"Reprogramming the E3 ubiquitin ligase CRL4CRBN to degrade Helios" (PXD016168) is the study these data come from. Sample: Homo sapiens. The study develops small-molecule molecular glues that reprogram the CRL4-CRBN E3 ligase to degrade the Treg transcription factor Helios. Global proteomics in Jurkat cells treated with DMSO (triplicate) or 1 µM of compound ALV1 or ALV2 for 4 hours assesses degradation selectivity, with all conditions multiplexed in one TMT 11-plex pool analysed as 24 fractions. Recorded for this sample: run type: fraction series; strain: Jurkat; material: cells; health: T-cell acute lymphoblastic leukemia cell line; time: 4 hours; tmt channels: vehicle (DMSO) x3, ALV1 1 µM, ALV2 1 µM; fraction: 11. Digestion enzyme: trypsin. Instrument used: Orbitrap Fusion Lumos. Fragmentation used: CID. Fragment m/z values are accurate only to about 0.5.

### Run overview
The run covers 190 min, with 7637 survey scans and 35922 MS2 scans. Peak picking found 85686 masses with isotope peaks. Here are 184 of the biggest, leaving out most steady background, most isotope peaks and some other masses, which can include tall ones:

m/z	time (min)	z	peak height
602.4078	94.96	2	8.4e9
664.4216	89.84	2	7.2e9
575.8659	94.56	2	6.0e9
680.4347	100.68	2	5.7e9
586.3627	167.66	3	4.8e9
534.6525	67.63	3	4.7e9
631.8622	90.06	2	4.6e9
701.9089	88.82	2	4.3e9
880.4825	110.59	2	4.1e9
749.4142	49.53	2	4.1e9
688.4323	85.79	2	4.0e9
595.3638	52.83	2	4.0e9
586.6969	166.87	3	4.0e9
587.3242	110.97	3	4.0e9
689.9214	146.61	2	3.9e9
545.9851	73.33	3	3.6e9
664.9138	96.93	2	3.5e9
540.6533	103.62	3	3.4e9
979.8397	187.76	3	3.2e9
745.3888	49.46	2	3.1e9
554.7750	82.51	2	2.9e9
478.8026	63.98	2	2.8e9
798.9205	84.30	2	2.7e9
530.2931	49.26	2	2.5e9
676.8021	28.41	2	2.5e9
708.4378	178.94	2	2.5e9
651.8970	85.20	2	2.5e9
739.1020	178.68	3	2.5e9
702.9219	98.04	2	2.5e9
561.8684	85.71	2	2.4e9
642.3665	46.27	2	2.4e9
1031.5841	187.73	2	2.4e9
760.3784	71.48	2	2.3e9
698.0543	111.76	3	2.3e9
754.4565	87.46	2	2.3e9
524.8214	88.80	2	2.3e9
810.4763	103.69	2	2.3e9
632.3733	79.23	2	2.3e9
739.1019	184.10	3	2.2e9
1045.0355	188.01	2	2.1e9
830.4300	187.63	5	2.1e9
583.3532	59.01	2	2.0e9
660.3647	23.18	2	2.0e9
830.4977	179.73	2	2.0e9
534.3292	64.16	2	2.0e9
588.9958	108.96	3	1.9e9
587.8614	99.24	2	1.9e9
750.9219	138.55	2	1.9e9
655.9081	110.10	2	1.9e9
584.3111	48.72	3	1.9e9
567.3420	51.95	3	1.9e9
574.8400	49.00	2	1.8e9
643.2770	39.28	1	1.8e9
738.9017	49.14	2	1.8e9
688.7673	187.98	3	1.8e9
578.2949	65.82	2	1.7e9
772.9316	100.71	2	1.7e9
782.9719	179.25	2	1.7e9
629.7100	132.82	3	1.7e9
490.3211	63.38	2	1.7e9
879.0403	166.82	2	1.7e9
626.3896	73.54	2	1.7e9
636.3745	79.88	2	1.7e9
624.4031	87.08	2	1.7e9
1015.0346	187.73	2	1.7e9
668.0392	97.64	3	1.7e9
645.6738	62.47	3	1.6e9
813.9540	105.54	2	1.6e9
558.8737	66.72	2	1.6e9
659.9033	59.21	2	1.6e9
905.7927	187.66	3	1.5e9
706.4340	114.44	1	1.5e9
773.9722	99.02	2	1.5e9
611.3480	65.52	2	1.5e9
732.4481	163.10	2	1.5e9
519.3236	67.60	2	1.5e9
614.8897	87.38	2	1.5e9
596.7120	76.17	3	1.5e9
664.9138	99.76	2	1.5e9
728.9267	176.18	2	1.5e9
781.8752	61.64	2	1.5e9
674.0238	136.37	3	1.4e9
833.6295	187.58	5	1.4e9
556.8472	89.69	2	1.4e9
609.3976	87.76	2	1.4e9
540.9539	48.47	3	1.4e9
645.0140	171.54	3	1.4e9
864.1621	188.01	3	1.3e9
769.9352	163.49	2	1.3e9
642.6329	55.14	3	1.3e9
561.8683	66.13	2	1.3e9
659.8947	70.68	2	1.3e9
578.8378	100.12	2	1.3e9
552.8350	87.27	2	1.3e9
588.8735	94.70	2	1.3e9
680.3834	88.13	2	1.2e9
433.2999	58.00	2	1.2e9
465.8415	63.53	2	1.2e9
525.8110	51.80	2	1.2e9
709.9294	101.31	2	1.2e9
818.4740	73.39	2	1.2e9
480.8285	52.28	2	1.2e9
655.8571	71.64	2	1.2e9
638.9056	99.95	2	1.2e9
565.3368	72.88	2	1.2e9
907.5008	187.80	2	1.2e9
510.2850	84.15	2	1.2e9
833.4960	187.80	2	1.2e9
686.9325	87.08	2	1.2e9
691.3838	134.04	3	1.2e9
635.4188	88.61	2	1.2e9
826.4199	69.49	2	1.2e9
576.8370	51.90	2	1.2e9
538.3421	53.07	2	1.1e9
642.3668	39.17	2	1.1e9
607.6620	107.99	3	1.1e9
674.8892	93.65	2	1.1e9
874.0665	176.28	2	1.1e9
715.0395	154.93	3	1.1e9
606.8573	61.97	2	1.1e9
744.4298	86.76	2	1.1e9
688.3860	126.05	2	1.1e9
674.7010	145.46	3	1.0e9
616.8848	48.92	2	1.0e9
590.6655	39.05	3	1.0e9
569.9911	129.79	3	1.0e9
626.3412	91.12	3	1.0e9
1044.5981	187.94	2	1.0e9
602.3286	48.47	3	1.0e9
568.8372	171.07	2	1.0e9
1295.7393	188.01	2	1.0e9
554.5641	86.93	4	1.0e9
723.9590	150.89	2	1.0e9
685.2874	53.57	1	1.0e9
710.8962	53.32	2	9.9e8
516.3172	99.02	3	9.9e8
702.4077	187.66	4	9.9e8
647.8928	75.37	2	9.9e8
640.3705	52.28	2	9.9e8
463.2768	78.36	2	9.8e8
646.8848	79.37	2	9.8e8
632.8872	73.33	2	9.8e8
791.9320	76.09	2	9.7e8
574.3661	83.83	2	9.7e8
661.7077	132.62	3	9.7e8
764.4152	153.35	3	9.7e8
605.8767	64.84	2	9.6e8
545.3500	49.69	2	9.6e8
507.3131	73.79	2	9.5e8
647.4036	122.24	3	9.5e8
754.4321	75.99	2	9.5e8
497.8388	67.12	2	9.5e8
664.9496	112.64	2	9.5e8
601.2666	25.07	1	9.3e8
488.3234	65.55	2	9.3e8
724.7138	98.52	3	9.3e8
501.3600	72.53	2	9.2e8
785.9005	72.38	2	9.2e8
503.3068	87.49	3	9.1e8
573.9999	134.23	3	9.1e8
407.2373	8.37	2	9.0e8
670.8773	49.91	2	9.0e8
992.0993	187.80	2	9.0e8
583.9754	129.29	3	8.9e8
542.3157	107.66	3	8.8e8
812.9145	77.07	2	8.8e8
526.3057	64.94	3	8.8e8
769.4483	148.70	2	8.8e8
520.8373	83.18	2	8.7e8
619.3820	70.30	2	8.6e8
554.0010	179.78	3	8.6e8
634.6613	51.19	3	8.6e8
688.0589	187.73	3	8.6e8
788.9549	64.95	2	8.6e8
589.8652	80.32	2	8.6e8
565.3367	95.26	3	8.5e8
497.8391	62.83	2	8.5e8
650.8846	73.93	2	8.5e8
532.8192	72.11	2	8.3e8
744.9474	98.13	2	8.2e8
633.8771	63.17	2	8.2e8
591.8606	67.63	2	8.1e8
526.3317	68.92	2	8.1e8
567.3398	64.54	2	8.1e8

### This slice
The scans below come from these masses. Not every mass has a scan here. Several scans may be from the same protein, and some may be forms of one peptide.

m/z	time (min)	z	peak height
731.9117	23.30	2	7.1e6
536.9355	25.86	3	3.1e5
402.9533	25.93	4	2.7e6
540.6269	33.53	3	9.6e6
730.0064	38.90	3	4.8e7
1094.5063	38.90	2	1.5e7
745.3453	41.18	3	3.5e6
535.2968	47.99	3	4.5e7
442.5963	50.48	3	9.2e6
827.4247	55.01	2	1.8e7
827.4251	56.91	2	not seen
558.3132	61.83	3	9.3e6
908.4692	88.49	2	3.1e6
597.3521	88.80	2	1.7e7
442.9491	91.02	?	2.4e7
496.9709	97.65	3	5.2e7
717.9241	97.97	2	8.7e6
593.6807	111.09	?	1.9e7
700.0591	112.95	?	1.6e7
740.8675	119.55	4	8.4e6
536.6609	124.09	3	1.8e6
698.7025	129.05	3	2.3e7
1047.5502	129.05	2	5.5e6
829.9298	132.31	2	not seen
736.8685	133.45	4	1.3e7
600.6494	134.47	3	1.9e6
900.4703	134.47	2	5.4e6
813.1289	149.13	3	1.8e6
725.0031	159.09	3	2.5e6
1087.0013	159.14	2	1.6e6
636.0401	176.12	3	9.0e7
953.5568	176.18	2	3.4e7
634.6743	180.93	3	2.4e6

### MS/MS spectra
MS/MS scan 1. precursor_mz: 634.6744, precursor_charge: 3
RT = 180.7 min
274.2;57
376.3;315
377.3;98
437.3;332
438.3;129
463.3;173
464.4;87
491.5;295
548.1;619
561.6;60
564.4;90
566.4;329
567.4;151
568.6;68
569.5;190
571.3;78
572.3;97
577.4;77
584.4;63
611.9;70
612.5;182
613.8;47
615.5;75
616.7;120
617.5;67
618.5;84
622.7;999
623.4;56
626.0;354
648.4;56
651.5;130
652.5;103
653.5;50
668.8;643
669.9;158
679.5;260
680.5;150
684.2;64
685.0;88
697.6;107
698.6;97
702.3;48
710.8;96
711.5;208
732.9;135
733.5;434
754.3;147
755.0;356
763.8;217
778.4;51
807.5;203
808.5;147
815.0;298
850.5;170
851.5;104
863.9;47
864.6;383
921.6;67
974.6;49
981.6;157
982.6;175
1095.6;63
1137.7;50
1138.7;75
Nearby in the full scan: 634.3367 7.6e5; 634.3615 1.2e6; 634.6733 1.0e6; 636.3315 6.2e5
Assignments: 274.2 = y2+ | 437.3 = y3+ | 566.4 = y4+ | 679.5 = y5+ | 807.5 = y6+ | 577.4 = b3+ | 648.4 = b4+ | 850.5 = b6+ | 981.6 = b7+ | 491.5 = b7++ | 548.1 = b8++ | 611.9 = b9++ | 668.8 = b10++ | 732.9 = b11++ | 618.5 = y10-H2O++ | 438.3 = y3+ 13C | 567.4 = y4+ 13C | 680.5 = y5+ 13C | 851.5 = b6+ 13C
Assignment: (+229.16)-LYAASDMLQLEYVR as its M+1 isotope (prob. 98%)

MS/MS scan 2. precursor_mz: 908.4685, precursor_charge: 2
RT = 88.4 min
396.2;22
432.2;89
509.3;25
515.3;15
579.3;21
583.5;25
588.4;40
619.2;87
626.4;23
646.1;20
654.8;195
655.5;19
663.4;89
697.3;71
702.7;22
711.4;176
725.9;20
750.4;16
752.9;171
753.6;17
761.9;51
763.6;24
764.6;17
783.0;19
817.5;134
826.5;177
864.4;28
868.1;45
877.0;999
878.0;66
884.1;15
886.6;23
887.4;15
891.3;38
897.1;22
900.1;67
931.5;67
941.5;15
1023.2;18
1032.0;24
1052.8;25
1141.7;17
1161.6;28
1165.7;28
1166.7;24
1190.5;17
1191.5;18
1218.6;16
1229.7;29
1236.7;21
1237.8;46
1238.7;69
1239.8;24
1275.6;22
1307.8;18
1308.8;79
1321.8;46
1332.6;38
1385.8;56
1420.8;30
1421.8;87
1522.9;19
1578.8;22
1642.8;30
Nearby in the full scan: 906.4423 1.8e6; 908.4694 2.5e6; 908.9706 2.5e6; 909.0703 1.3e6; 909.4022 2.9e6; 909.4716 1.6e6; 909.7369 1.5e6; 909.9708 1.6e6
Assignments: 396.2 = y3+ | 509.3 = y4+ | 626.4 = b4+ | 763.6 = b5+ | 1165.7 = b8+ | 1236.7 = b9+ | 619.2 = b9++ | 1307.8 = b10+ | 654.8 = b10++ | 1420.8 = b11+ | 752.9 = b12-NH3++ or b12-H2O++ | 1166.7 = b8+ 13C
Assignment: (+229.16)-LLGIHC(+57.02)QNAALTEM(+15.99) (prob. 45%)

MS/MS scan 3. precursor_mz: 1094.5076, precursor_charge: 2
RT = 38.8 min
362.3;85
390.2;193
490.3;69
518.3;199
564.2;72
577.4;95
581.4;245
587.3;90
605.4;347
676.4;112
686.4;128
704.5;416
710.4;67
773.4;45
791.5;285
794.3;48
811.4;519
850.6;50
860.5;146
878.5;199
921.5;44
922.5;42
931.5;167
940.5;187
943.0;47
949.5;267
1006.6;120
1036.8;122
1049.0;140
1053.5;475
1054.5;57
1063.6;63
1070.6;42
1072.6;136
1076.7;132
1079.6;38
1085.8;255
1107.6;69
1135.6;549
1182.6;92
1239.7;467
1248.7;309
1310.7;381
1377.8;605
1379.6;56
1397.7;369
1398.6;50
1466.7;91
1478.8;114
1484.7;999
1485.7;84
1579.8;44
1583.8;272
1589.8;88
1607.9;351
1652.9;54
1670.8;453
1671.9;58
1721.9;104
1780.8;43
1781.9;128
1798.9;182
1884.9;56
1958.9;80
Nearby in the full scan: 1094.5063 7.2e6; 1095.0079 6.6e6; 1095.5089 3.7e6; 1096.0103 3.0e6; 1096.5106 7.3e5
Assignments: 581.4 = y4+ | 710.4 = y5+ | 811.4 = y6+ | 940.5 = y7+ | 1053.5 = y8+ | 1182.6 = y9+ | 1239.7 = y10+ | 1310.7 = y11+ | 1397.7 = y12+ | 1484.7 = y13+ | 1583.8 = y14+ | 1670.8 = y15+ | 1798.9 = y16+ | 390.2 = b1+ | 518.3 = b2+ | 605.4 = b3+ | 704.5 = b4+ | 791.5 = b5+ | 878.5 = b6+ | 949.5 = b7+ | 1006.6 = b8+ | 1135.6 = b9+ | 1248.7 = b10+ | 1377.8 = b11+ | 1478.8 = b12+ | 1607.9 = b13+ | 1721.9 = b14+ | 1884.9 = b15+ | 564.2 = y4-NH3+ | 794.3 = y6-NH3+ | 1379.6 = y12-H2O+ | 1466.7 = y13-H2O+ | 1652.9 = y15-H2O+ | 1780.8 = y16-H2O+ | 1781.9 = y16-NH3+ | 587.3 = b3-H2O+ | 686.4 = b4-H2O+ | 773.4 = b5-H2O+ | 860.5 = b6-H2O+ | 931.5 = b7-H2O+ | 1589.8 = b13-H2O+ | 362.3 = a1+ | 490.3 = a2+ | 577.4 = a3+ | 676.4 = a4+ | 850.6 = a6+ | 921.5 = a7+ | 1107.6 = a9+ | 1579.8 = a13+ | 1085.8 = precursor-H2O++ | 1054.5 = y8+ 13C | 1398.6 = y12+ 13C | 1485.7 = y13+ 13C | 1671.9 = y15+ 13C
Assignment: (+229.16)-C(+57.02)QSVSSAGELETENYER (prob. 99%)

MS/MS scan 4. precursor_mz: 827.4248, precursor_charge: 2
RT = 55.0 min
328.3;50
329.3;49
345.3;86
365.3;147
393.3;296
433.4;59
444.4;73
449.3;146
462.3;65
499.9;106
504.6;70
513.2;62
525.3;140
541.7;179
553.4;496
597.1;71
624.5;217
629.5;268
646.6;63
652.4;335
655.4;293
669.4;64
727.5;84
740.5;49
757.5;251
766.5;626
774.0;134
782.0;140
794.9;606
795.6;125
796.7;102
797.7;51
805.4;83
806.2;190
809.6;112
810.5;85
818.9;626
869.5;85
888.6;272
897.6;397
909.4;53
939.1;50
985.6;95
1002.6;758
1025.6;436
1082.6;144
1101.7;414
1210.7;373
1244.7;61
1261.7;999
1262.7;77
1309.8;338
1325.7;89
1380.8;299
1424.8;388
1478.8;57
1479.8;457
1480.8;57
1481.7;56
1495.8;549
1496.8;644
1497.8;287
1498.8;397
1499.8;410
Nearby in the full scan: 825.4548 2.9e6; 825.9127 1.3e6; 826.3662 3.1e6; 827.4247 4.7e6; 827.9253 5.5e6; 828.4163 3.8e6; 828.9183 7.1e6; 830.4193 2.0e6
Assignments: 345.3 = y3+ | 444.4 = y4+ | 629.5 = y6+ | 757.5 = y7+ | 888.6 = y8+ | 1002.6 = y9+ | 1101.7 = y10+ | 1261.7 = y11+ | 393.3 = b1+ | 553.4 = b2+ | 652.4 = b3+ | 766.5 = b4+ | 897.6 = b5+ | 1025.6 = b6+ | 1082.6 = b7+ | 1210.7 = b8+ | 1309.8 = b9+ | 1380.8 = b10+ | 1479.8 = b11+ | 328.3 = y3-NH3+ | 740.5 = y7-NH3+ | 985.6 = y9-NH3+ | 1244.7 = y11-NH3+ | 365.3 = a1+ | 525.3 = a2+ | 624.5 = a3+ | 869.5 = a5+ | 818.9 = precursor-H2O++ | 1262.7 = y11+ 13C | 1480.8 = b11+ 13C
Assignment: (+229.16)-YC(+57.02)VNMQGQVAVR (prob. 99%)

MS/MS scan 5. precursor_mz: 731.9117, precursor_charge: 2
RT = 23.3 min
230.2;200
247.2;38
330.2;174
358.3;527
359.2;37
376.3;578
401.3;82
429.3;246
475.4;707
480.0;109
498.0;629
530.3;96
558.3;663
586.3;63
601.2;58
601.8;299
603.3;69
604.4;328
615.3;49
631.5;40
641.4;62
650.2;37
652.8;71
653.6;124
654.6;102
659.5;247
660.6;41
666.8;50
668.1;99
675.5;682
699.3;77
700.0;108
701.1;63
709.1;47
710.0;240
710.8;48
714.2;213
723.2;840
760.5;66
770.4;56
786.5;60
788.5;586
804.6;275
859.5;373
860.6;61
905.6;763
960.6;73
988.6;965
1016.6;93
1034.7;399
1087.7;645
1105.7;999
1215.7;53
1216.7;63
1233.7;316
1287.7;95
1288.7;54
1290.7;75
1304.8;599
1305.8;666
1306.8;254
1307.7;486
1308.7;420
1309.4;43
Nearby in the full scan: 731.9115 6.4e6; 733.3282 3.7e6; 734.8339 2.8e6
Assignments: 376.3 = y1+ | 475.4 = y2+ | 604.4 = y3+ | 675.5 = y4+ | 804.6 = y5+ | 905.6 = y6+ | 1034.7 = y7+ | 1105.7 = y8+ | 358.3 = b1+ | 429.3 = b2+ | 558.3 = b3+ | 659.5 = b4+ | 788.5 = b5+ | 859.5 = b6+ | 988.6 = b7+ | 1087.7 = b8+ | 786.5 = y5-H2O+ | 1016.6 = y7-H2O+ | 641.4 = b4-H2O+ | 770.4 = b5-H2O+ | 330.2 = a1+ | 401.3 = a2+ | 530.3 = a3+ | 631.5 = a4+ | 760.5 = a5+ | 960.6 = a7+ | 723.2 = precursor-H2O++ | 359.2 = b1+ 13C | 660.6 = b4+ 13C | 860.6 = b6+ 13C
Assignment: (+229.16)-QAETEAEVK(+229.16) (prob. 99%)

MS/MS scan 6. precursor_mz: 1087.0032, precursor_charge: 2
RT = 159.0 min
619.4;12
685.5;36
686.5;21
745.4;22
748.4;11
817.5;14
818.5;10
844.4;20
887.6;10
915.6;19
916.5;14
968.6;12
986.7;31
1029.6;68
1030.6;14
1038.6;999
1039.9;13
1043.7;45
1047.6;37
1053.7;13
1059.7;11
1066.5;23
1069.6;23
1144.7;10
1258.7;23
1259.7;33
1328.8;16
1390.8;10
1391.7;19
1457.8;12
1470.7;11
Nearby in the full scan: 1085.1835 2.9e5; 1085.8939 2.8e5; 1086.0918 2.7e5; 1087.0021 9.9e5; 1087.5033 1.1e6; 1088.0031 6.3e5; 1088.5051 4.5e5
Assignments: 619.4 = y5+ | 748.4 = y6+ | 685.5 = b5+ | 1258.7 = b10+ | 817.5 = y7-H3PO4+ | 1390.8 = y12-H3PO4+ | 686.5 = b5+ 13C
Assignment: (+229.16)-GIGLDESELDS(+79.97)EAELMR (prob. 85%)

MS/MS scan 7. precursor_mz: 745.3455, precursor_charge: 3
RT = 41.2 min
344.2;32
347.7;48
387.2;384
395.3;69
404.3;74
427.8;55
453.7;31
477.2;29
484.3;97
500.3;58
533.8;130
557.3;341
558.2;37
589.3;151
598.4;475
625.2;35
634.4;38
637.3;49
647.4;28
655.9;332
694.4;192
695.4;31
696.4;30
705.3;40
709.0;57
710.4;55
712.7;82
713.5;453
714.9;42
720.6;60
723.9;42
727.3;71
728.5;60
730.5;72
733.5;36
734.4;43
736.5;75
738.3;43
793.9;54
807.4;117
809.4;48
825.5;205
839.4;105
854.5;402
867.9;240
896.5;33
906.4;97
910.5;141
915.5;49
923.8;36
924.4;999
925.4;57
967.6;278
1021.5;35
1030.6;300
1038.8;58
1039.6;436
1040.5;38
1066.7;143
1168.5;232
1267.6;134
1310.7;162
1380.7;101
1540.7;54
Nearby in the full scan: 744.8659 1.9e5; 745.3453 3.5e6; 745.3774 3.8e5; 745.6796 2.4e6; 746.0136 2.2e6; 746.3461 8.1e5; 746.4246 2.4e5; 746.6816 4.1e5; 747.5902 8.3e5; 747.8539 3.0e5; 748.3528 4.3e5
Assignments: 387.2 = y3+ | 500.3 = y4+ | 557.3 = y5+ | 694.4 = y6+ | 854.5 = y7+ | 427.8 = y7++ | 967.6 = y8+ | 484.3 = y8++ | 1066.7 = y9+ | 533.8 = y9++ | 598.4 = y10++ | 1310.7 = y11+ | 655.9 = y11++ | 477.2 = b2+ | 637.3 = b3+ | 738.3 = b4+ | 825.5 = b5+ | 924.4 = b6+ | 1039.6 = b7+ | 1168.5 = b8+ | 1267.6 = b9+ | 1380.7 = b10+ | 1540.7 = b11+ | 839.4 = b12++ | 867.9 = b13++ | 1030.6 = b16++ | 589.3 = y10-H2O++ | 807.4 = b5-H2O+ | 906.4 = b6-H2O+ | 915.5 = b14-H2O++ | 710.4 = a4+ | 896.5 = a6+ | 558.2 = y5+ 13C | 695.4 = y6+ 13C | 925.4 = b6+ 13C | 1040.5 = b7+ 13C
Assignment: (+229.16)-SC(+57.02)C(+57.02)TSVN(+0.98)EVIC(+57.02)HGIPDR (prob. 99%)

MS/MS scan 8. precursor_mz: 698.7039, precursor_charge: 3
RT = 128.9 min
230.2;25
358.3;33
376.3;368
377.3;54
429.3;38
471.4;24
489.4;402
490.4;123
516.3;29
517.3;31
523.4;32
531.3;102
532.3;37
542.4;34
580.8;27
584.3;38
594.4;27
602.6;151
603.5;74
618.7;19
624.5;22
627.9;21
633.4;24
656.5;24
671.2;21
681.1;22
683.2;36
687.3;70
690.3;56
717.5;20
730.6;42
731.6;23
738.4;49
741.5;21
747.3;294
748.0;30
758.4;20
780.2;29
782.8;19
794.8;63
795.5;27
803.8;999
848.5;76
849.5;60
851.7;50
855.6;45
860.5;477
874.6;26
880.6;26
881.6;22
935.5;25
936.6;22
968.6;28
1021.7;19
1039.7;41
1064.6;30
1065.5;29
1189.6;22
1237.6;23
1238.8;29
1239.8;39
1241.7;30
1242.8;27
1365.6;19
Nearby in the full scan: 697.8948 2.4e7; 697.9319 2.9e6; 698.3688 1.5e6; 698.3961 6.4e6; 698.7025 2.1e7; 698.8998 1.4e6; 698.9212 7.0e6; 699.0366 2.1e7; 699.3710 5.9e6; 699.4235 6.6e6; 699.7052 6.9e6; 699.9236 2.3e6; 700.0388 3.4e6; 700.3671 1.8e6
Assignments: 376.3 = y1+ | 489.4 = y2+ | 602.6 = y3+ | 730.6 = y4+ | 531.3 = b2+ | 848.5 = b5+ | 935.5 = b6+ | 1064.6 = b7+ | 747.3 = b11++ | 803.8 = b12++ | 358.3 = y1-H2O+ | 471.4 = y2-H2O+ | 377.3 = y1+ 13C | 490.4 = y2+ 13C | 532.3 = b2+ 13C | 603.5 = y3+ 13C | 731.6 = y4+ 13C
Assignment: (+229.16)-DWPGYSEGDQQLLK(+229.16) (prob. 99%)

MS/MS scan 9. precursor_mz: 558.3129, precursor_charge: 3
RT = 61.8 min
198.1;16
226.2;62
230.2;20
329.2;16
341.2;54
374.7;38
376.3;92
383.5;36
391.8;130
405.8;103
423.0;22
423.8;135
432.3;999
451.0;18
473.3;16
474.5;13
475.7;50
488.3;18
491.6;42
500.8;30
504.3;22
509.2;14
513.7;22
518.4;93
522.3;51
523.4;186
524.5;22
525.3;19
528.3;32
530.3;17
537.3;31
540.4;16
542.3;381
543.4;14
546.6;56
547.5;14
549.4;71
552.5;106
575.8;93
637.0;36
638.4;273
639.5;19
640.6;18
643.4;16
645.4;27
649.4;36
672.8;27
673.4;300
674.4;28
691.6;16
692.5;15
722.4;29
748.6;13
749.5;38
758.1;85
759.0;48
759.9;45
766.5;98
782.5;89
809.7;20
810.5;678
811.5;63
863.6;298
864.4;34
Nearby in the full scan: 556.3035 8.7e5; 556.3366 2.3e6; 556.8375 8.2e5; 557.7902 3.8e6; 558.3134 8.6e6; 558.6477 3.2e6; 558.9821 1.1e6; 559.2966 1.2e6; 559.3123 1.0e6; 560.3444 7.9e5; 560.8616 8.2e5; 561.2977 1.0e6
Assignments: 376.3 = y1+ | 523.4 = y2+ | 638.4 = y3+ | 766.5 = y4+ | 863.6 = y5+ | 432.3 = y5++ | 500.8 = y6++ | 542.3 = b3+ | 673.4 = b4+ | 810.5 = b5+ | 405.8 = b5++ | 518.4 = b7++ | 575.8 = b8++ | 649.4 = b9++ | 749.5 = y4-NH3+ | 645.4 = a4+ | 782.5 = a5+ | 552.5 = precursor-H2O+++ | 543.4 = b3+ 13C | 639.5 = y3+ 13C | 674.4 = b4+ 13C | 811.5 = b5+ 13C | 864.4 = y5+ 13C
Assignment: (+229.16)-VVNMHPQDFK(+229.16) (prob. 99%)

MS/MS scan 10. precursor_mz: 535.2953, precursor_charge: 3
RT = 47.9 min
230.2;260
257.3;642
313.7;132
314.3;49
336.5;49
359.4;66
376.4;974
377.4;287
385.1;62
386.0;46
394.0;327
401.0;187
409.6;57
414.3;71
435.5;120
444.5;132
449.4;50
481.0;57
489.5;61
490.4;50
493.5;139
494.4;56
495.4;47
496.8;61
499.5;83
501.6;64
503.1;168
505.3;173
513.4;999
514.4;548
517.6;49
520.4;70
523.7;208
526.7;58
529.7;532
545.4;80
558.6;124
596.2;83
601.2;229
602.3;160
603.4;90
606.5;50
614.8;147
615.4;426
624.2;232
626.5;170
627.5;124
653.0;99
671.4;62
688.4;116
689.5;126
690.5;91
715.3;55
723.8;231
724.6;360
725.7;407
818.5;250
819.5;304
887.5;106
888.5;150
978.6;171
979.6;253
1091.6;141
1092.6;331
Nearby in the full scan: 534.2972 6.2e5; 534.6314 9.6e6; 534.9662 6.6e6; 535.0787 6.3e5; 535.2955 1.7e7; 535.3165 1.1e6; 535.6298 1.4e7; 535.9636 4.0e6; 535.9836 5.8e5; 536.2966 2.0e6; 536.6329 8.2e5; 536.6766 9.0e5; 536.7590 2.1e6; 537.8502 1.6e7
Assignments: 376.4 = y1+ | 513.4 = y2+ | 257.3 = y2++ | 626.5 = y3+ | 394.0 = y4++ | 596.2 = y8++ | 435.5 = y9+++ | 414.3 = b2+ | 545.4 = b3+ | 689.5 = b5+ | 818.5 = b6+ | 978.6 = b7+ | 1091.6 = b8+ | 614.8 = b9++ | 449.4 = y5-H2O++ | 671.4 = b5-H2O+ | 336.5 = b5-H2O++ | 401.0 = b6-H2O++ | 529.7 = precursor-H2O+++ | 377.4 = y1+ 13C
Assignment: (+229.16)-ALMGSEC(+57.02)LHK(+229.16) (prob. 99%)

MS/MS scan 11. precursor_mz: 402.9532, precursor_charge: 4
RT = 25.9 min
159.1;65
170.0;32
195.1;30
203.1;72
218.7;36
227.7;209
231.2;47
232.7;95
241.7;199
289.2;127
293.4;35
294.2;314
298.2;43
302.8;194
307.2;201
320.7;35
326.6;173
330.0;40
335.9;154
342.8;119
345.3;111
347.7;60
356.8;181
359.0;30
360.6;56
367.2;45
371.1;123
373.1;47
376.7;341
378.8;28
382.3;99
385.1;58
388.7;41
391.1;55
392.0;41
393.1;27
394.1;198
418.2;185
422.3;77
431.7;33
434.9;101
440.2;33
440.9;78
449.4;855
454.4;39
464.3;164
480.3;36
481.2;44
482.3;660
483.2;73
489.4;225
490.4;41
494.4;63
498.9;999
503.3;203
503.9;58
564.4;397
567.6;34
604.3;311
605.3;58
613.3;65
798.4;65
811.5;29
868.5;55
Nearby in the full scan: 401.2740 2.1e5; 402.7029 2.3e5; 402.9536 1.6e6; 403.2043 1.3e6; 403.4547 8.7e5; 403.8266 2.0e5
Assignments: 289.2 = y2+ | 418.2 = y3+ | 604.3 = y4+ | 302.8 = y4++ | 371.1 = y5++ | 798.4 = y6+ | 449.4 = y7++ | 498.9 = y8++ | 564.4 = y9++ | 376.7 = y9+++ | 345.3 = b1+ | 482.3 = b2+ | 241.7 = b2++ | 613.3 = b3+ | 307.2 = b3++ | 356.8 = b4++ | 811.5 = b5+ | 868.5 = b6+ | 434.9 = b6++ | 503.3 = b7++ | 335.9 = b7+++ | 464.3 = b2-H2O+ | 454.4 = a2+ | 159.1 = Imm-W | 483.2 = b2+ 13C | 605.3 = y4+ 13C
Assignment: (+229.16)-DHMVVGHWENR (prob. 99%)

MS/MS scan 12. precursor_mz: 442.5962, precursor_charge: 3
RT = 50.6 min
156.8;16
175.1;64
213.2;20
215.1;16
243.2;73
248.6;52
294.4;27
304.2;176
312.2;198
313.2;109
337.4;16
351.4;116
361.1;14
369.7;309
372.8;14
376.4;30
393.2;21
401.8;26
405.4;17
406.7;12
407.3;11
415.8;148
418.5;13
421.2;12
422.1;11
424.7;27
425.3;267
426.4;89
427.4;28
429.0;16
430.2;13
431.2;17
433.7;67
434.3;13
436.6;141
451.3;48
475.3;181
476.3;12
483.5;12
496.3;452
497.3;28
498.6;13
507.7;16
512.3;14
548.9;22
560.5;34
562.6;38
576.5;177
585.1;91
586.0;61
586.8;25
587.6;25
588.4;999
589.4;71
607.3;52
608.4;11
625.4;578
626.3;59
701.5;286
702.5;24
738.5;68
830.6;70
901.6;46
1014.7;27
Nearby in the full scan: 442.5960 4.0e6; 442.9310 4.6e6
Assignments: 175.1 = y1+ | 312.2 = y2+ | 425.3 = y3+ | 213.2 = y3++ | 496.3 = y4+ | 625.4 = y5+ | 738.5 = y6+ | 369.7 = y6++ | 475.3 = b3+ | 588.4 = b4+ | 701.5 = b5+ | 351.4 = b5++ | 830.6 = b6+ | 415.8 = b6++ | 901.6 = b7+ | 451.3 = b7++ | 1014.7 = b8+ | 576.5 = b9++ | 607.3 = y5-H2O+ | 436.6 = precursor-H2O+++ | 476.3 = b3+ 13C | 497.3 = y4+ 13C | 589.4 = b4+ 13C | 608.4 = y5-H2O+ 13C | 626.3 = y5+ 13C | 702.5 = b5+ 13C
Assignment: (+229.16)-TSGIIEALHR (prob. 99%)

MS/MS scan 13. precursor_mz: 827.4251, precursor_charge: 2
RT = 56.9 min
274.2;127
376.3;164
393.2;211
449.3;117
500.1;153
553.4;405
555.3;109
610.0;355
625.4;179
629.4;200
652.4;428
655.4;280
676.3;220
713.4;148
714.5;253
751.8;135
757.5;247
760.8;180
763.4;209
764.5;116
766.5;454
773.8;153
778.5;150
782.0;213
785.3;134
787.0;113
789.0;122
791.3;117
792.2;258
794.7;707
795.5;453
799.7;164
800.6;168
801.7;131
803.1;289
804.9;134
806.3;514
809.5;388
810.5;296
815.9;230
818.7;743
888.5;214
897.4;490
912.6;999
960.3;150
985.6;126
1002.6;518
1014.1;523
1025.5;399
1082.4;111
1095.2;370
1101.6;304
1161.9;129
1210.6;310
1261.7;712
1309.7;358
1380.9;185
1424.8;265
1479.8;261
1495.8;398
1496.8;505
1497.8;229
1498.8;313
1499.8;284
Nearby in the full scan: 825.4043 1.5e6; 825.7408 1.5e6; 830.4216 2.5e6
The same precursor as scan 4, but 2 min later. Shared peaks include scan 4's b10+, b11+, y6+, y7+, y8+, y9+, y10+ and y11+.
Assignments: 274.2 = y2+ | 629.4 = y6+ | 757.5 = y7+ | 888.5 = y8+ | 1002.6 = y9+ | 1101.6 = y10+ | 1261.7 = y11+ | 393.2 = b1+ | 553.4 = b2+ | 652.4 = b3+ | 766.5 = b4+ | 897.4 = b5+ | 1025.5 = b6+ | 1082.4 = b7+ | 1210.6 = b8+ | 1309.7 = b9+ | 1380.9 = b10+ | 1479.8 = b11+ | 555.3 = y5-NH3+ | 985.6 = y9-NH3+ | 818.7 = precursor-H2O++
Assignment: (+229.16)-YC(+57.02)VNMQGQVAVR (prob. 99%)

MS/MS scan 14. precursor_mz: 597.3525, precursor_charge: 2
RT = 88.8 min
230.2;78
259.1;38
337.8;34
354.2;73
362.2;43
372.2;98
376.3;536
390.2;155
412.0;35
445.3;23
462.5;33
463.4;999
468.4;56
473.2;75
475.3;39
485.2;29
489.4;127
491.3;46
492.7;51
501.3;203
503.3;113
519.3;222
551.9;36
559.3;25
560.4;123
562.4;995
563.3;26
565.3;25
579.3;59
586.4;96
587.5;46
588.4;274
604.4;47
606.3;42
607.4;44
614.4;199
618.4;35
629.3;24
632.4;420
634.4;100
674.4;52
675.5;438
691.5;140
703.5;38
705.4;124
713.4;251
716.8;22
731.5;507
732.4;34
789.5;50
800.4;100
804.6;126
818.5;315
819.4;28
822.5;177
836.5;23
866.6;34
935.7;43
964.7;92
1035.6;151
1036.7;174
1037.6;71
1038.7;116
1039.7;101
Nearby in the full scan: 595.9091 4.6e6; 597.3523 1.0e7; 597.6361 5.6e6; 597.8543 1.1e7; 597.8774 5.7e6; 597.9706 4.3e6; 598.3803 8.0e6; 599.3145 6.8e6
Assignments: 376.3 = y1+ | 463.4 = y2+ | 562.4 = y3+ | 675.5 = y4+ | 822.5 = y5+ | 412.0 = y5++ | 935.7 = y6+ | 468.4 = y6++ | 259.1 = b2+ | 372.2 = b3+ | 519.3 = b4+ | 632.4 = b5+ | 731.5 = b6+ | 818.5 = b7+ | 445.3 = y2-H2O+ | 804.6 = y5-H2O+ | 354.2 = b3-H2O+ | 501.3 = b4-H2O+ | 614.4 = b5-H2O+ | 713.4 = b6-H2O+ | 800.4 = b7-H2O+ | 491.3 = a4+ | 604.4 = a5+ | 703.5 = a6+ | 588.4 = precursor-H2O++ | 563.3 = y3+ 13C | 732.4 = b6+ 13C | 819.4 = b7+ 13C
Assignment: EELFIVSK(+229.16) (prob. 99%)

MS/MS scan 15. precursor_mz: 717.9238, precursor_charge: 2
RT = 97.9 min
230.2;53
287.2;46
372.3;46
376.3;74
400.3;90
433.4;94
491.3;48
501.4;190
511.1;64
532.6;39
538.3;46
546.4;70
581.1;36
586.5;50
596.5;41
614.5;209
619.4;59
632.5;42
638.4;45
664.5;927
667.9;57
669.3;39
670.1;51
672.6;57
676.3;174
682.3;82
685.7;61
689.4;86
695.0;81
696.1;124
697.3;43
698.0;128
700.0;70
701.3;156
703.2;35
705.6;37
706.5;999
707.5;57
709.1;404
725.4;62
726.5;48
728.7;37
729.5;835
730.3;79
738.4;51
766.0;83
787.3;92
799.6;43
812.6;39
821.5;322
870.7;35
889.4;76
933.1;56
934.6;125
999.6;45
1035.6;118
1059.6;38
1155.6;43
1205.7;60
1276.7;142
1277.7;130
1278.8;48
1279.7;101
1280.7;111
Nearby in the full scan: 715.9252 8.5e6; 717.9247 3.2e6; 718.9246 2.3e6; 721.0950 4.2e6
Assignments: 376.3 = y1+ | 433.4 = y2+ | 546.4 = y3+ | 706.5 = y4+ | 821.5 = y5+ | 934.6 = y6+ | 1035.6 = y7+ | 287.2 = b1+ | 400.3 = b2+ | 501.4 = b3+ | 614.5 = b4+ | 729.5 = b5+ | 1059.6 = b8+ | 689.4 = y4-NH3+ | 596.5 = b4-H2O+ | 372.3 = a2+ | 586.5 = a4+ | 709.1 = precursor-H2O++ | 707.5 = y4+ 13C | 730.3 = b5+ 13C
Assignment: (+229.16)-GLTLN(+0.98)C(+57.02)LGK(+229.16) (prob. 99%)

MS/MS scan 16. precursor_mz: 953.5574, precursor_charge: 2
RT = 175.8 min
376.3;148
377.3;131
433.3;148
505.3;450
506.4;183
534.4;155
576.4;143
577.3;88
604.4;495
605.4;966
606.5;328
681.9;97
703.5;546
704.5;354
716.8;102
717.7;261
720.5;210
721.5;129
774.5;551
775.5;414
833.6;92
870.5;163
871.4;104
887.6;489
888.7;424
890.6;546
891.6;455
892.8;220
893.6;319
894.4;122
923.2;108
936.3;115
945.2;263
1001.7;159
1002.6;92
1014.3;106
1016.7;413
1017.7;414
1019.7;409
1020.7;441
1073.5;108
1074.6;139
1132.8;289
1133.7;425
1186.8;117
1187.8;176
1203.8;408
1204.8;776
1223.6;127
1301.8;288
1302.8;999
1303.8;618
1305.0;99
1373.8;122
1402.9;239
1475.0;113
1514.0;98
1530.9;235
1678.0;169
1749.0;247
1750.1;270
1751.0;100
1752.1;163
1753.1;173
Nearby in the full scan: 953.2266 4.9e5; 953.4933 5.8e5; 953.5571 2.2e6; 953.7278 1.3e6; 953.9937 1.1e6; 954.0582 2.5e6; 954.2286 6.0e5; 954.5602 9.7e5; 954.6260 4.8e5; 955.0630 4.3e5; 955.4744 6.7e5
Assignments: 376.3 = y1+ | 433.3 = y2+ | 534.4 = y3+ | 605.4 = y4+ | 720.5 = y5+ | 833.6 = y6+ | 890.6 = y7+ | 1019.7 = y8+ | 1132.8 = y9+ | 1203.8 = y10+ | 1302.8 = y11+ | 377.3 = b1+ | 505.3 = b2+ | 604.4 = b3+ | 703.5 = b4+ | 774.5 = b5+ | 887.6 = b6+ | 1016.7 = b7+ | 1186.8 = b9+ | 1301.8 = b10+ | 1530.9 = b13+ | 1001.7 = y8-H2O+ | 870.5 = b6-NH3+ | 1514.0 = b13-NH3+ | 576.4 = a3+ | 506.4 = b2+ 13C | 606.5 = y4+ 13C | 721.5 = y5+ 13C | 871.4 = b6-NH3+ 13C | 1303.8 = y11+ 13C
Assignment: (+229.16)-FQVVAIEGLDATGK(+229.16) (prob. 99%)

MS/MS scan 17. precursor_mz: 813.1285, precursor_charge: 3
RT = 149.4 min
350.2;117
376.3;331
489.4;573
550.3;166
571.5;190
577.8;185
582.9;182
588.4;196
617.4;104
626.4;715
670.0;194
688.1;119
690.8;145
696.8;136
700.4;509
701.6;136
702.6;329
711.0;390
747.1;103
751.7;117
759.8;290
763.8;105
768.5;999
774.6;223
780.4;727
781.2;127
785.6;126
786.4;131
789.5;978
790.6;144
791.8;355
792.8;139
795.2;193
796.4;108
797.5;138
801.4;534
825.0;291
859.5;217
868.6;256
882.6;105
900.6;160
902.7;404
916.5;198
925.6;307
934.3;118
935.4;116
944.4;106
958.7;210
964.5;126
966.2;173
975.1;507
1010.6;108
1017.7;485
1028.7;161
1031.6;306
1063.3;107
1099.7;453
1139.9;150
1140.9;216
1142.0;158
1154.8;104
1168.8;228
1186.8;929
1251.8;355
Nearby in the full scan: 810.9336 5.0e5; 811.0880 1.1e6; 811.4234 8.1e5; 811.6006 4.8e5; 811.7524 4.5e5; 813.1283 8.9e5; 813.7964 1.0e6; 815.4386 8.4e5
Assignments: 376.3 = y1+ | 489.4 = y2+ | 588.4 = y3+ | 702.6 = y4+ | 789.5 = y5+ | 902.7 = y6+ | 1017.7 = y7+ | 1154.8 = y8+ | 1251.8 = y9+ | 626.4 = y9++ | 670.0 = y10++ | 934.3 = y15++ | 571.5 = b3+ | 700.4 = b4+ | 900.6 = b6+ | 1028.7 = b7+ | 1099.7 = b8+ | 1186.8 = b9+ | 711.0 = b11++ | 768.5 = b12++ | 825.0 = b13++ | 868.6 = b14++ | 925.6 = b15++ | 975.1 = b16++ | 1031.6 = b17++ | 882.6 = b6-H2O+ | 1010.6 = b7-H2O+ | 859.5 = b14-H2O++ | 966.2 = b16-H2O++ | 785.6 = a5+ | 701.6 = b4+ 13C | 790.6 = y5+ 13C
Assignment: (+229.16)-ELVELSQASPHDISNVLK(+229.16) (prob. 99%)

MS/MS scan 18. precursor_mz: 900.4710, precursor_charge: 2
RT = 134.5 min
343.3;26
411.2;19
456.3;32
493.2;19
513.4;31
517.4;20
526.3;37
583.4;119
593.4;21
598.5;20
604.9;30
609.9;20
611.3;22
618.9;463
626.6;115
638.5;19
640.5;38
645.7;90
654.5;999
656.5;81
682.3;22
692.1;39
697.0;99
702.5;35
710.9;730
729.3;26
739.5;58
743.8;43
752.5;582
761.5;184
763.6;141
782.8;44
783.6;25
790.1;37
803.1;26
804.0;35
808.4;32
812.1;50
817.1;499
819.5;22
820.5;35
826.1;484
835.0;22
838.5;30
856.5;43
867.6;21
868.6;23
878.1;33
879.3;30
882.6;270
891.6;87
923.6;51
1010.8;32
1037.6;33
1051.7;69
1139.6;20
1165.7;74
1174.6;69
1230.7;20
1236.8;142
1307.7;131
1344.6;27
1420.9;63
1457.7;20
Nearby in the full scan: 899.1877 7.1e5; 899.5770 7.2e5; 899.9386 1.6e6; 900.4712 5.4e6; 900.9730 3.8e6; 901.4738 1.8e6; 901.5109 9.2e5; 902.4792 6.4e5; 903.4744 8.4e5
Assignments: 493.2 = y4+ | 1037.6 = y9+ | 1174.6 = y10+ | 1344.6 = y12+ | 1457.7 = y13+ | 343.3 = b1+ | 456.3 = b2+ | 513.4 = b3+ | 626.6 = b4+ | 763.6 = b5+ | 923.6 = b6+ | 1051.7 = b7+ | 1165.7 = b8+ | 583.4 = b8++ | 1236.8 = b9+ | 618.9 = b9++ | 1307.7 = b10+ | 654.5 = b10++ | 1420.9 = b11+ | 710.9 = b11++ | 761.5 = b12++ | 826.1 = b13++ | 752.5 = b12-H2O++ | 817.1 = b13-H2O++ | 598.5 = a4+ | 891.6 = precursor-H2O++
Assignment: (+229.16)-LLGIHC(+57.02)QNAALTEM (prob. 99%)

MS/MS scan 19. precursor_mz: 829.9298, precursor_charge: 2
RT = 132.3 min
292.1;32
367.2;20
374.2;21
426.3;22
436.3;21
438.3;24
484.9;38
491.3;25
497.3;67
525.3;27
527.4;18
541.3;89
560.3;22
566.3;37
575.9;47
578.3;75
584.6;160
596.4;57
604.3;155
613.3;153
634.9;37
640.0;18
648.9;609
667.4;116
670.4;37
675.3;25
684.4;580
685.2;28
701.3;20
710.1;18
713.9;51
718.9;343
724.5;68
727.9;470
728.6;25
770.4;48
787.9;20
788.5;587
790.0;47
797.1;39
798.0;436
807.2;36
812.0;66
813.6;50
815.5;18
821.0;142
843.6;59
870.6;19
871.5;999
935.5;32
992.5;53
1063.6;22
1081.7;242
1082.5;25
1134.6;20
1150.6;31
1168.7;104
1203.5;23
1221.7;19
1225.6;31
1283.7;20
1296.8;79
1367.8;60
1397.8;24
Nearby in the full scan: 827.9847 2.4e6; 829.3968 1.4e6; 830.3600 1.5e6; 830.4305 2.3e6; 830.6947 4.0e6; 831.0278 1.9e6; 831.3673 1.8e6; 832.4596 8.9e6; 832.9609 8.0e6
Assignments: 292.1 = y2+ | 491.3 = y5+ | 788.5 = y8+ | 935.5 = y9+ | 992.5 = y10+ | 1134.6 = y12+ | 1221.7 = y13+ | 367.2 = b1+ | 438.3 = b2+ | 525.3 = b3+ | 596.4 = b4+ | 667.4 = b5+ | 724.5 = b6+ | 871.5 = b7+ | 1081.7 = b9+ | 541.3 = b9++ | 1168.7 = b10+ | 1225.6 = b11+ | 613.3 = b11++ | 1296.8 = b12+ | 648.9 = b12++ | 1367.8 = b13+ | 684.4 = b13++ | 727.9 = b14++ | 560.3 = y6-H2O+ | 770.4 = y8-H2O+ | 1203.5 = y13-H2O+ | 1150.6 = b10-H2O+ | 604.3 = b11-H2O++ | 718.9 = b14-H2O++ | 497.3 = a3+ | 843.6 = a7+ | 821.0 = precursor-H2O++ | 1082.5 = b9+ 13C
Assignment: (+229.16)-HASAAGFPLSGAASW (prob. 99%)

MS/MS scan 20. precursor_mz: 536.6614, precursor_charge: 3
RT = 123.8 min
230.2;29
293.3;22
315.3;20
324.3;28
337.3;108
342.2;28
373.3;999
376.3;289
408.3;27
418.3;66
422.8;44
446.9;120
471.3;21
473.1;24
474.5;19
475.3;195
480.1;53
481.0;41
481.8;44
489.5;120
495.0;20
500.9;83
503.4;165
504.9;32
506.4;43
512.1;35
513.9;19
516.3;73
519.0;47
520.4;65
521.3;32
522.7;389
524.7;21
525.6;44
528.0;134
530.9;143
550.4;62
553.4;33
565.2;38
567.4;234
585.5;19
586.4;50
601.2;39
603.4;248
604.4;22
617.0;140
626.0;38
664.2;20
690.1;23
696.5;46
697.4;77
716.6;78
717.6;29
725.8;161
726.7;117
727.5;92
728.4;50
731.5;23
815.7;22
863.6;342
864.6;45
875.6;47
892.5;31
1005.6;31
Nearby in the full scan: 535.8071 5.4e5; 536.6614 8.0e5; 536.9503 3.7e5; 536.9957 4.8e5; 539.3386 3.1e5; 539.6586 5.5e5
Assignments: 376.3 = y1+ | 475.3 = y2+ | 603.4 = y3+ | 716.6 = y4+ | 863.6 = y5+ | 373.3 = b4++ | 892.5 = b5+ | 446.9 = b5++ | 1005.6 = b6+ | 503.4 = b6++ | 567.4 = b7++ | 617.0 = b8++ | 585.5 = y3-H2O+ | 586.4 = y3-NH3+ | 530.9 = precursor-H2O+++ | 604.4 = y3+ 13C | 717.6 = y4+ 13C | 864.6 = y5+ 13C
Assignment: (+229.16)-RFPDFIQVK(+229.16) (prob. 99%)

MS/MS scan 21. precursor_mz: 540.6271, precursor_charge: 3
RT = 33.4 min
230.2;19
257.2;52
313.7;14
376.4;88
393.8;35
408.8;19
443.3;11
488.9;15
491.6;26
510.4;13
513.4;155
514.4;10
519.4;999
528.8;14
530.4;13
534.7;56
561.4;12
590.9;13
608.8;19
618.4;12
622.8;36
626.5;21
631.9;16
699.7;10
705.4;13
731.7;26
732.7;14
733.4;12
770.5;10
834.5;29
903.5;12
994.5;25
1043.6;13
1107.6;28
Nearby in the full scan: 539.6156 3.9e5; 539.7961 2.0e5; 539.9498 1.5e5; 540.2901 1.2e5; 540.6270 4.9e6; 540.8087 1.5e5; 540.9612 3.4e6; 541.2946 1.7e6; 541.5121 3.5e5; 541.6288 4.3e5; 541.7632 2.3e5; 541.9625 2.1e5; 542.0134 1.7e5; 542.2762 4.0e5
Compared with scan 10, this peptide measures about 16.00 Da heavier. Recurring here: scan 10's y1+, y2+, y2++, y3+ and y4++. Moved by the same mass: scan 10's b3+ to 561.4, b5+ to 705.4, b6+ to 834.5, b7+ to 994.5, b8+ to 1107.6.
Assignments: 376.4 = y1+ | 513.4 = y2+ | 257.2 = y2++ | 626.5 = y3+ | 393.8 = y4++ | 561.4 = b3+ | 705.4 = b5+ | 834.5 = b6+ | 994.5 = b7+ | 1107.6 = b8+ | 622.8 = b9++ | 534.7 = precursor-H2O+++ | 514.4 = y2+ 13C
Assignment: (+229.16)-ALM(+15.99)GSEC(+57.02)LHK(+229.16) (prob. 99%)

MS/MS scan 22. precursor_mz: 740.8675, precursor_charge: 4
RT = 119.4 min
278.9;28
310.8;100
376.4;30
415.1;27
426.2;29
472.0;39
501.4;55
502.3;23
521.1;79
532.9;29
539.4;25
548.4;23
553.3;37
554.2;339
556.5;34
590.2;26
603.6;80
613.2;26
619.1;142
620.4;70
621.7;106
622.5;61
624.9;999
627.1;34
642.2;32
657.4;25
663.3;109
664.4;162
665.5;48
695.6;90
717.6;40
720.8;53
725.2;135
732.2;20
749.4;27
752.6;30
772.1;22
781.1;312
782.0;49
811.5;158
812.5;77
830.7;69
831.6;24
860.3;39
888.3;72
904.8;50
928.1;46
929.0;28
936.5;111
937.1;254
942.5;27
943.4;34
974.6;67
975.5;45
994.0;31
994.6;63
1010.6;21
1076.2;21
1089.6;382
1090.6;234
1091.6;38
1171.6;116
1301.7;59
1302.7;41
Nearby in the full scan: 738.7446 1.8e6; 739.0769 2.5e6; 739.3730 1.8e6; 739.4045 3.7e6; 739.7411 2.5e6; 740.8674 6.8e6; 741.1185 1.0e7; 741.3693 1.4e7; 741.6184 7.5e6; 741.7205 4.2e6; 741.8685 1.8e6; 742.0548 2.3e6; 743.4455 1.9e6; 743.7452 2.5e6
Assignments: 376.4 = y1+ | 620.4 = y3+ | 310.8 = y3++ | 942.5 = y7+ | 621.7 = y9++ | 695.6 = y10++ | 752.6 = y11++ | 781.1 = y12++ | 830.7 = y13++ | 554.2 = y13+++ | 936.5 = y15++ | 624.9 = y15+++ | 994.0 = y16++ | 663.3 = y16+++ | 501.4 = b3+ | 664.4 = b4+ | 811.5 = b5+ | 974.6 = b6+ | 1089.6 = b7+ | 1301.7 = b9+ | 502.3 = b3+ 13C | 665.5 = b4+ 13C | 812.5 = b5+ 13C | 975.5 = b6+ 13C | 1090.6 = b7+ 13C | 1302.7 = b9+ 13C
Assignment: (+229.16)-TVAYFYDPDVGNFHYGAGHPM(+15.99)K(+229.16) (prob. 99%)

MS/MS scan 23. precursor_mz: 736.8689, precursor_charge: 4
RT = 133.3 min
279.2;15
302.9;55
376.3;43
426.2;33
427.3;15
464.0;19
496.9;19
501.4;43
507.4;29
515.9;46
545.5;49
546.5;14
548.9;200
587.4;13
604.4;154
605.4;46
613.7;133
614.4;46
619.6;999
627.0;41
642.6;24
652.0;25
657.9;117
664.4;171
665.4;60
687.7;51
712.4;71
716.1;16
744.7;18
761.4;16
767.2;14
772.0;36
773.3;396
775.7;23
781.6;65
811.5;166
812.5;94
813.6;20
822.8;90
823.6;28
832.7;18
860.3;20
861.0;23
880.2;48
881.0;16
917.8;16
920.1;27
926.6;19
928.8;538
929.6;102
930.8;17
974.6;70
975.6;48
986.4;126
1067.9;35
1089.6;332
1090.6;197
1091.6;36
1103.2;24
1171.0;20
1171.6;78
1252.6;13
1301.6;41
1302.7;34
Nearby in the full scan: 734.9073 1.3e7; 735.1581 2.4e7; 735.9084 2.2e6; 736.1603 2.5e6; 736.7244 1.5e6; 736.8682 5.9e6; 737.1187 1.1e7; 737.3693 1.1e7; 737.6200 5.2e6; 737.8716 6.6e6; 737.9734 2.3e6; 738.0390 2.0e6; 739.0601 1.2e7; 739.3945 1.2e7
Relative to scan 22, the neutral mass is about 15.99 Da lighter. Recurring here: scan 22's b3+, b4+, b5+, b6+, b9+ and y1+. Shifted by that mass, divided by the ion's charge: scan 22's y3+ to 604.4, y3++ to 302.9, y7+ to 926.6, y12++ to 773.3, y13++ to 822.8.
Assignments: 376.3 = y1+ | 507.4 = y2+ | 604.4 = y3+ | 302.9 = y3++ | 926.6 = y7+ | 773.3 = y12++ | 822.8 = y13++ | 548.9 = y13+++ | 880.2 = y14++ | 619.6 = y15+++ | 986.4 = y16++ | 657.9 = y16+++ | 501.4 = b3+ | 664.4 = b4+ | 811.5 = b5+ | 974.6 = b6+ | 1301.6 = b9+ | 781.6 = y5-NH3+ | 928.8 = y15++ or b14++ | 1089.6 = y8+ or b7+ | 605.4 = y3+ 13C | 665.4 = b4+ 13C | 812.5 = b5+ 13C | 975.6 = b6+ 13C | 1302.7 = b9+ 13C
Assignment: (+229.16)-TVAYFYDPDVGNFHYGAGHPMK(+229.16) (prob. 99%)

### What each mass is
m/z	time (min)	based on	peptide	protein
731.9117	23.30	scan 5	(+229.16)-QAETEAEVK(+229.16)	TGS1
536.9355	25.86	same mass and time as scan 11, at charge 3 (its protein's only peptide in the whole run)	(+229.16)-DHMVVGHWENR	URB2 (rests on one peptide)
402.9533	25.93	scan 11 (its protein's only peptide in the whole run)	(+229.16)-DHMVVGHWENR	URB2 (rests on one peptide)
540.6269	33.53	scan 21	(+229.16)-ALM(+15.99)GSEC(+57.02)LHK(+229.16)	RAP1GDS1
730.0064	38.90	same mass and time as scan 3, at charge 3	(+229.16)-C(+57.02)QSVSSAGELETENYER	TGS1
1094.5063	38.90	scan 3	(+229.16)-C(+57.02)QSVSSAGELETENYER	TGS1
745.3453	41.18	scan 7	(+229.16)-SC(+57.02)C(+57.02)TSVN(+0.98)EVIC(+57.02)HGIPDR	METAP1
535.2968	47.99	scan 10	(+229.16)-ALMGSEC(+57.02)LHK(+229.16)	RAP1GDS1
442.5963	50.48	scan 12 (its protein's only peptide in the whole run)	(+229.16)-TSGIIEALHR	ZUP1 (rests on one peptide)
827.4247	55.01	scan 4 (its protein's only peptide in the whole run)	(+229.16)-YC(+57.02)VNMQGQVAVR	UTP25 (rests on one peptide)
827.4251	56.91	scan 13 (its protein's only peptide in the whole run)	(+229.16)-YC(+57.02)VNMQGQVAVR	UTP25 (rests on one peptide)
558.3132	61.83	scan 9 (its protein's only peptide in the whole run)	(+229.16)-VVNMHPQDFK(+229.16)	TFB2M (rests on one peptide)
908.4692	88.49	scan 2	(+229.16)-LLGIHC(+57.02)QNAALTEM(+15.99) (only a guess)	RAP1GDS1, if the peptide is right
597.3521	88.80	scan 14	EELFIVSK(+229.16)	AKR1B1
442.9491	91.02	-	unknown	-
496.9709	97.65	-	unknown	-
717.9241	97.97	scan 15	(+229.16)-GLTLN(+0.98)C(+57.02)LGK(+229.16)	NAA15 (or a close relative)
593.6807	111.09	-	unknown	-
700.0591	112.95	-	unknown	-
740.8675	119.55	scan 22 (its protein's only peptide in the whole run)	(+229.16)-TVAYFYDPDVGNFHYGAGHPM(+15.99)K(+229.16)	HDAC3 (rests on one peptide)
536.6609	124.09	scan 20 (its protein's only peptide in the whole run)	(+229.16)-RFPDFIQVK(+229.16)	PRDM10 (rests on one peptide)
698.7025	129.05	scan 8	(+229.16)-DWPGYSEGDQQLLK(+229.16)	ELL
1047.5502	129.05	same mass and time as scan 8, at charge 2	(+229.16)-DWPGYSEGDQQLLK(+229.16)	ELL
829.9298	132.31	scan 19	(+229.16)-HASAAGFPLSGAASW	ARHGAP45
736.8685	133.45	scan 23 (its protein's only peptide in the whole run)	(+229.16)-TVAYFYDPDVGNFHYGAGHPMK(+229.16)	HDAC3 (rests on one peptide)
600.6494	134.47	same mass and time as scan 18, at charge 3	(+229.16)-LLGIHC(+57.02)QNAALTEM	RAP1GDS1
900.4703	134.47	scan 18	(+229.16)-LLGIHC(+57.02)QNAALTEM	RAP1GDS1
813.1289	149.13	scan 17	(+229.16)-ELVELSQASPHDISNVLK(+229.16)	ARHGAP45
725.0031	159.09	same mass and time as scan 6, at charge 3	(+229.16)-GIGLDESELDS(+79.97)EAELMR	TGS1
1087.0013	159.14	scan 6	(+229.16)-GIGLDESELDS(+79.97)EAELMR	TGS1
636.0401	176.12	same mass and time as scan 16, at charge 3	(+229.16)-FQVVAIEGLDATGK(+229.16)	CMPK2
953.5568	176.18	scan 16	(+229.16)-FQVVAIEGLDATGK(+229.16)	CMPK2
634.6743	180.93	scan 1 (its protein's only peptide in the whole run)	(+229.16)-LYAASDMLQLEYVR as its M+1 isotope	KBTBD6 (or a close relative) (rests on one peptide)

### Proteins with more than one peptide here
- Scans 3, 5 and 6: 3 peptides of Trimethylguanosine synthase (TGS1, Q96RS0). These scans cover residues 79-95, 573-589 and 612-620 of its 853 residues.
- Scans 10, 18 and 21: 2 peptides of Rap1 GTPase-GDP dissociation stimulator 1 (RAP1GDS1, P52306). These scans cover residues 188-201 and 561-570 of its 607 residues. Scan 2 may belong here too.
- Scans 17 and 19: 2 peptides of Rho GTPase-activating protein 45 (ARHGAP45, Q92619). These scans cover residues 71-85 and 817-834 of its 1136 residues.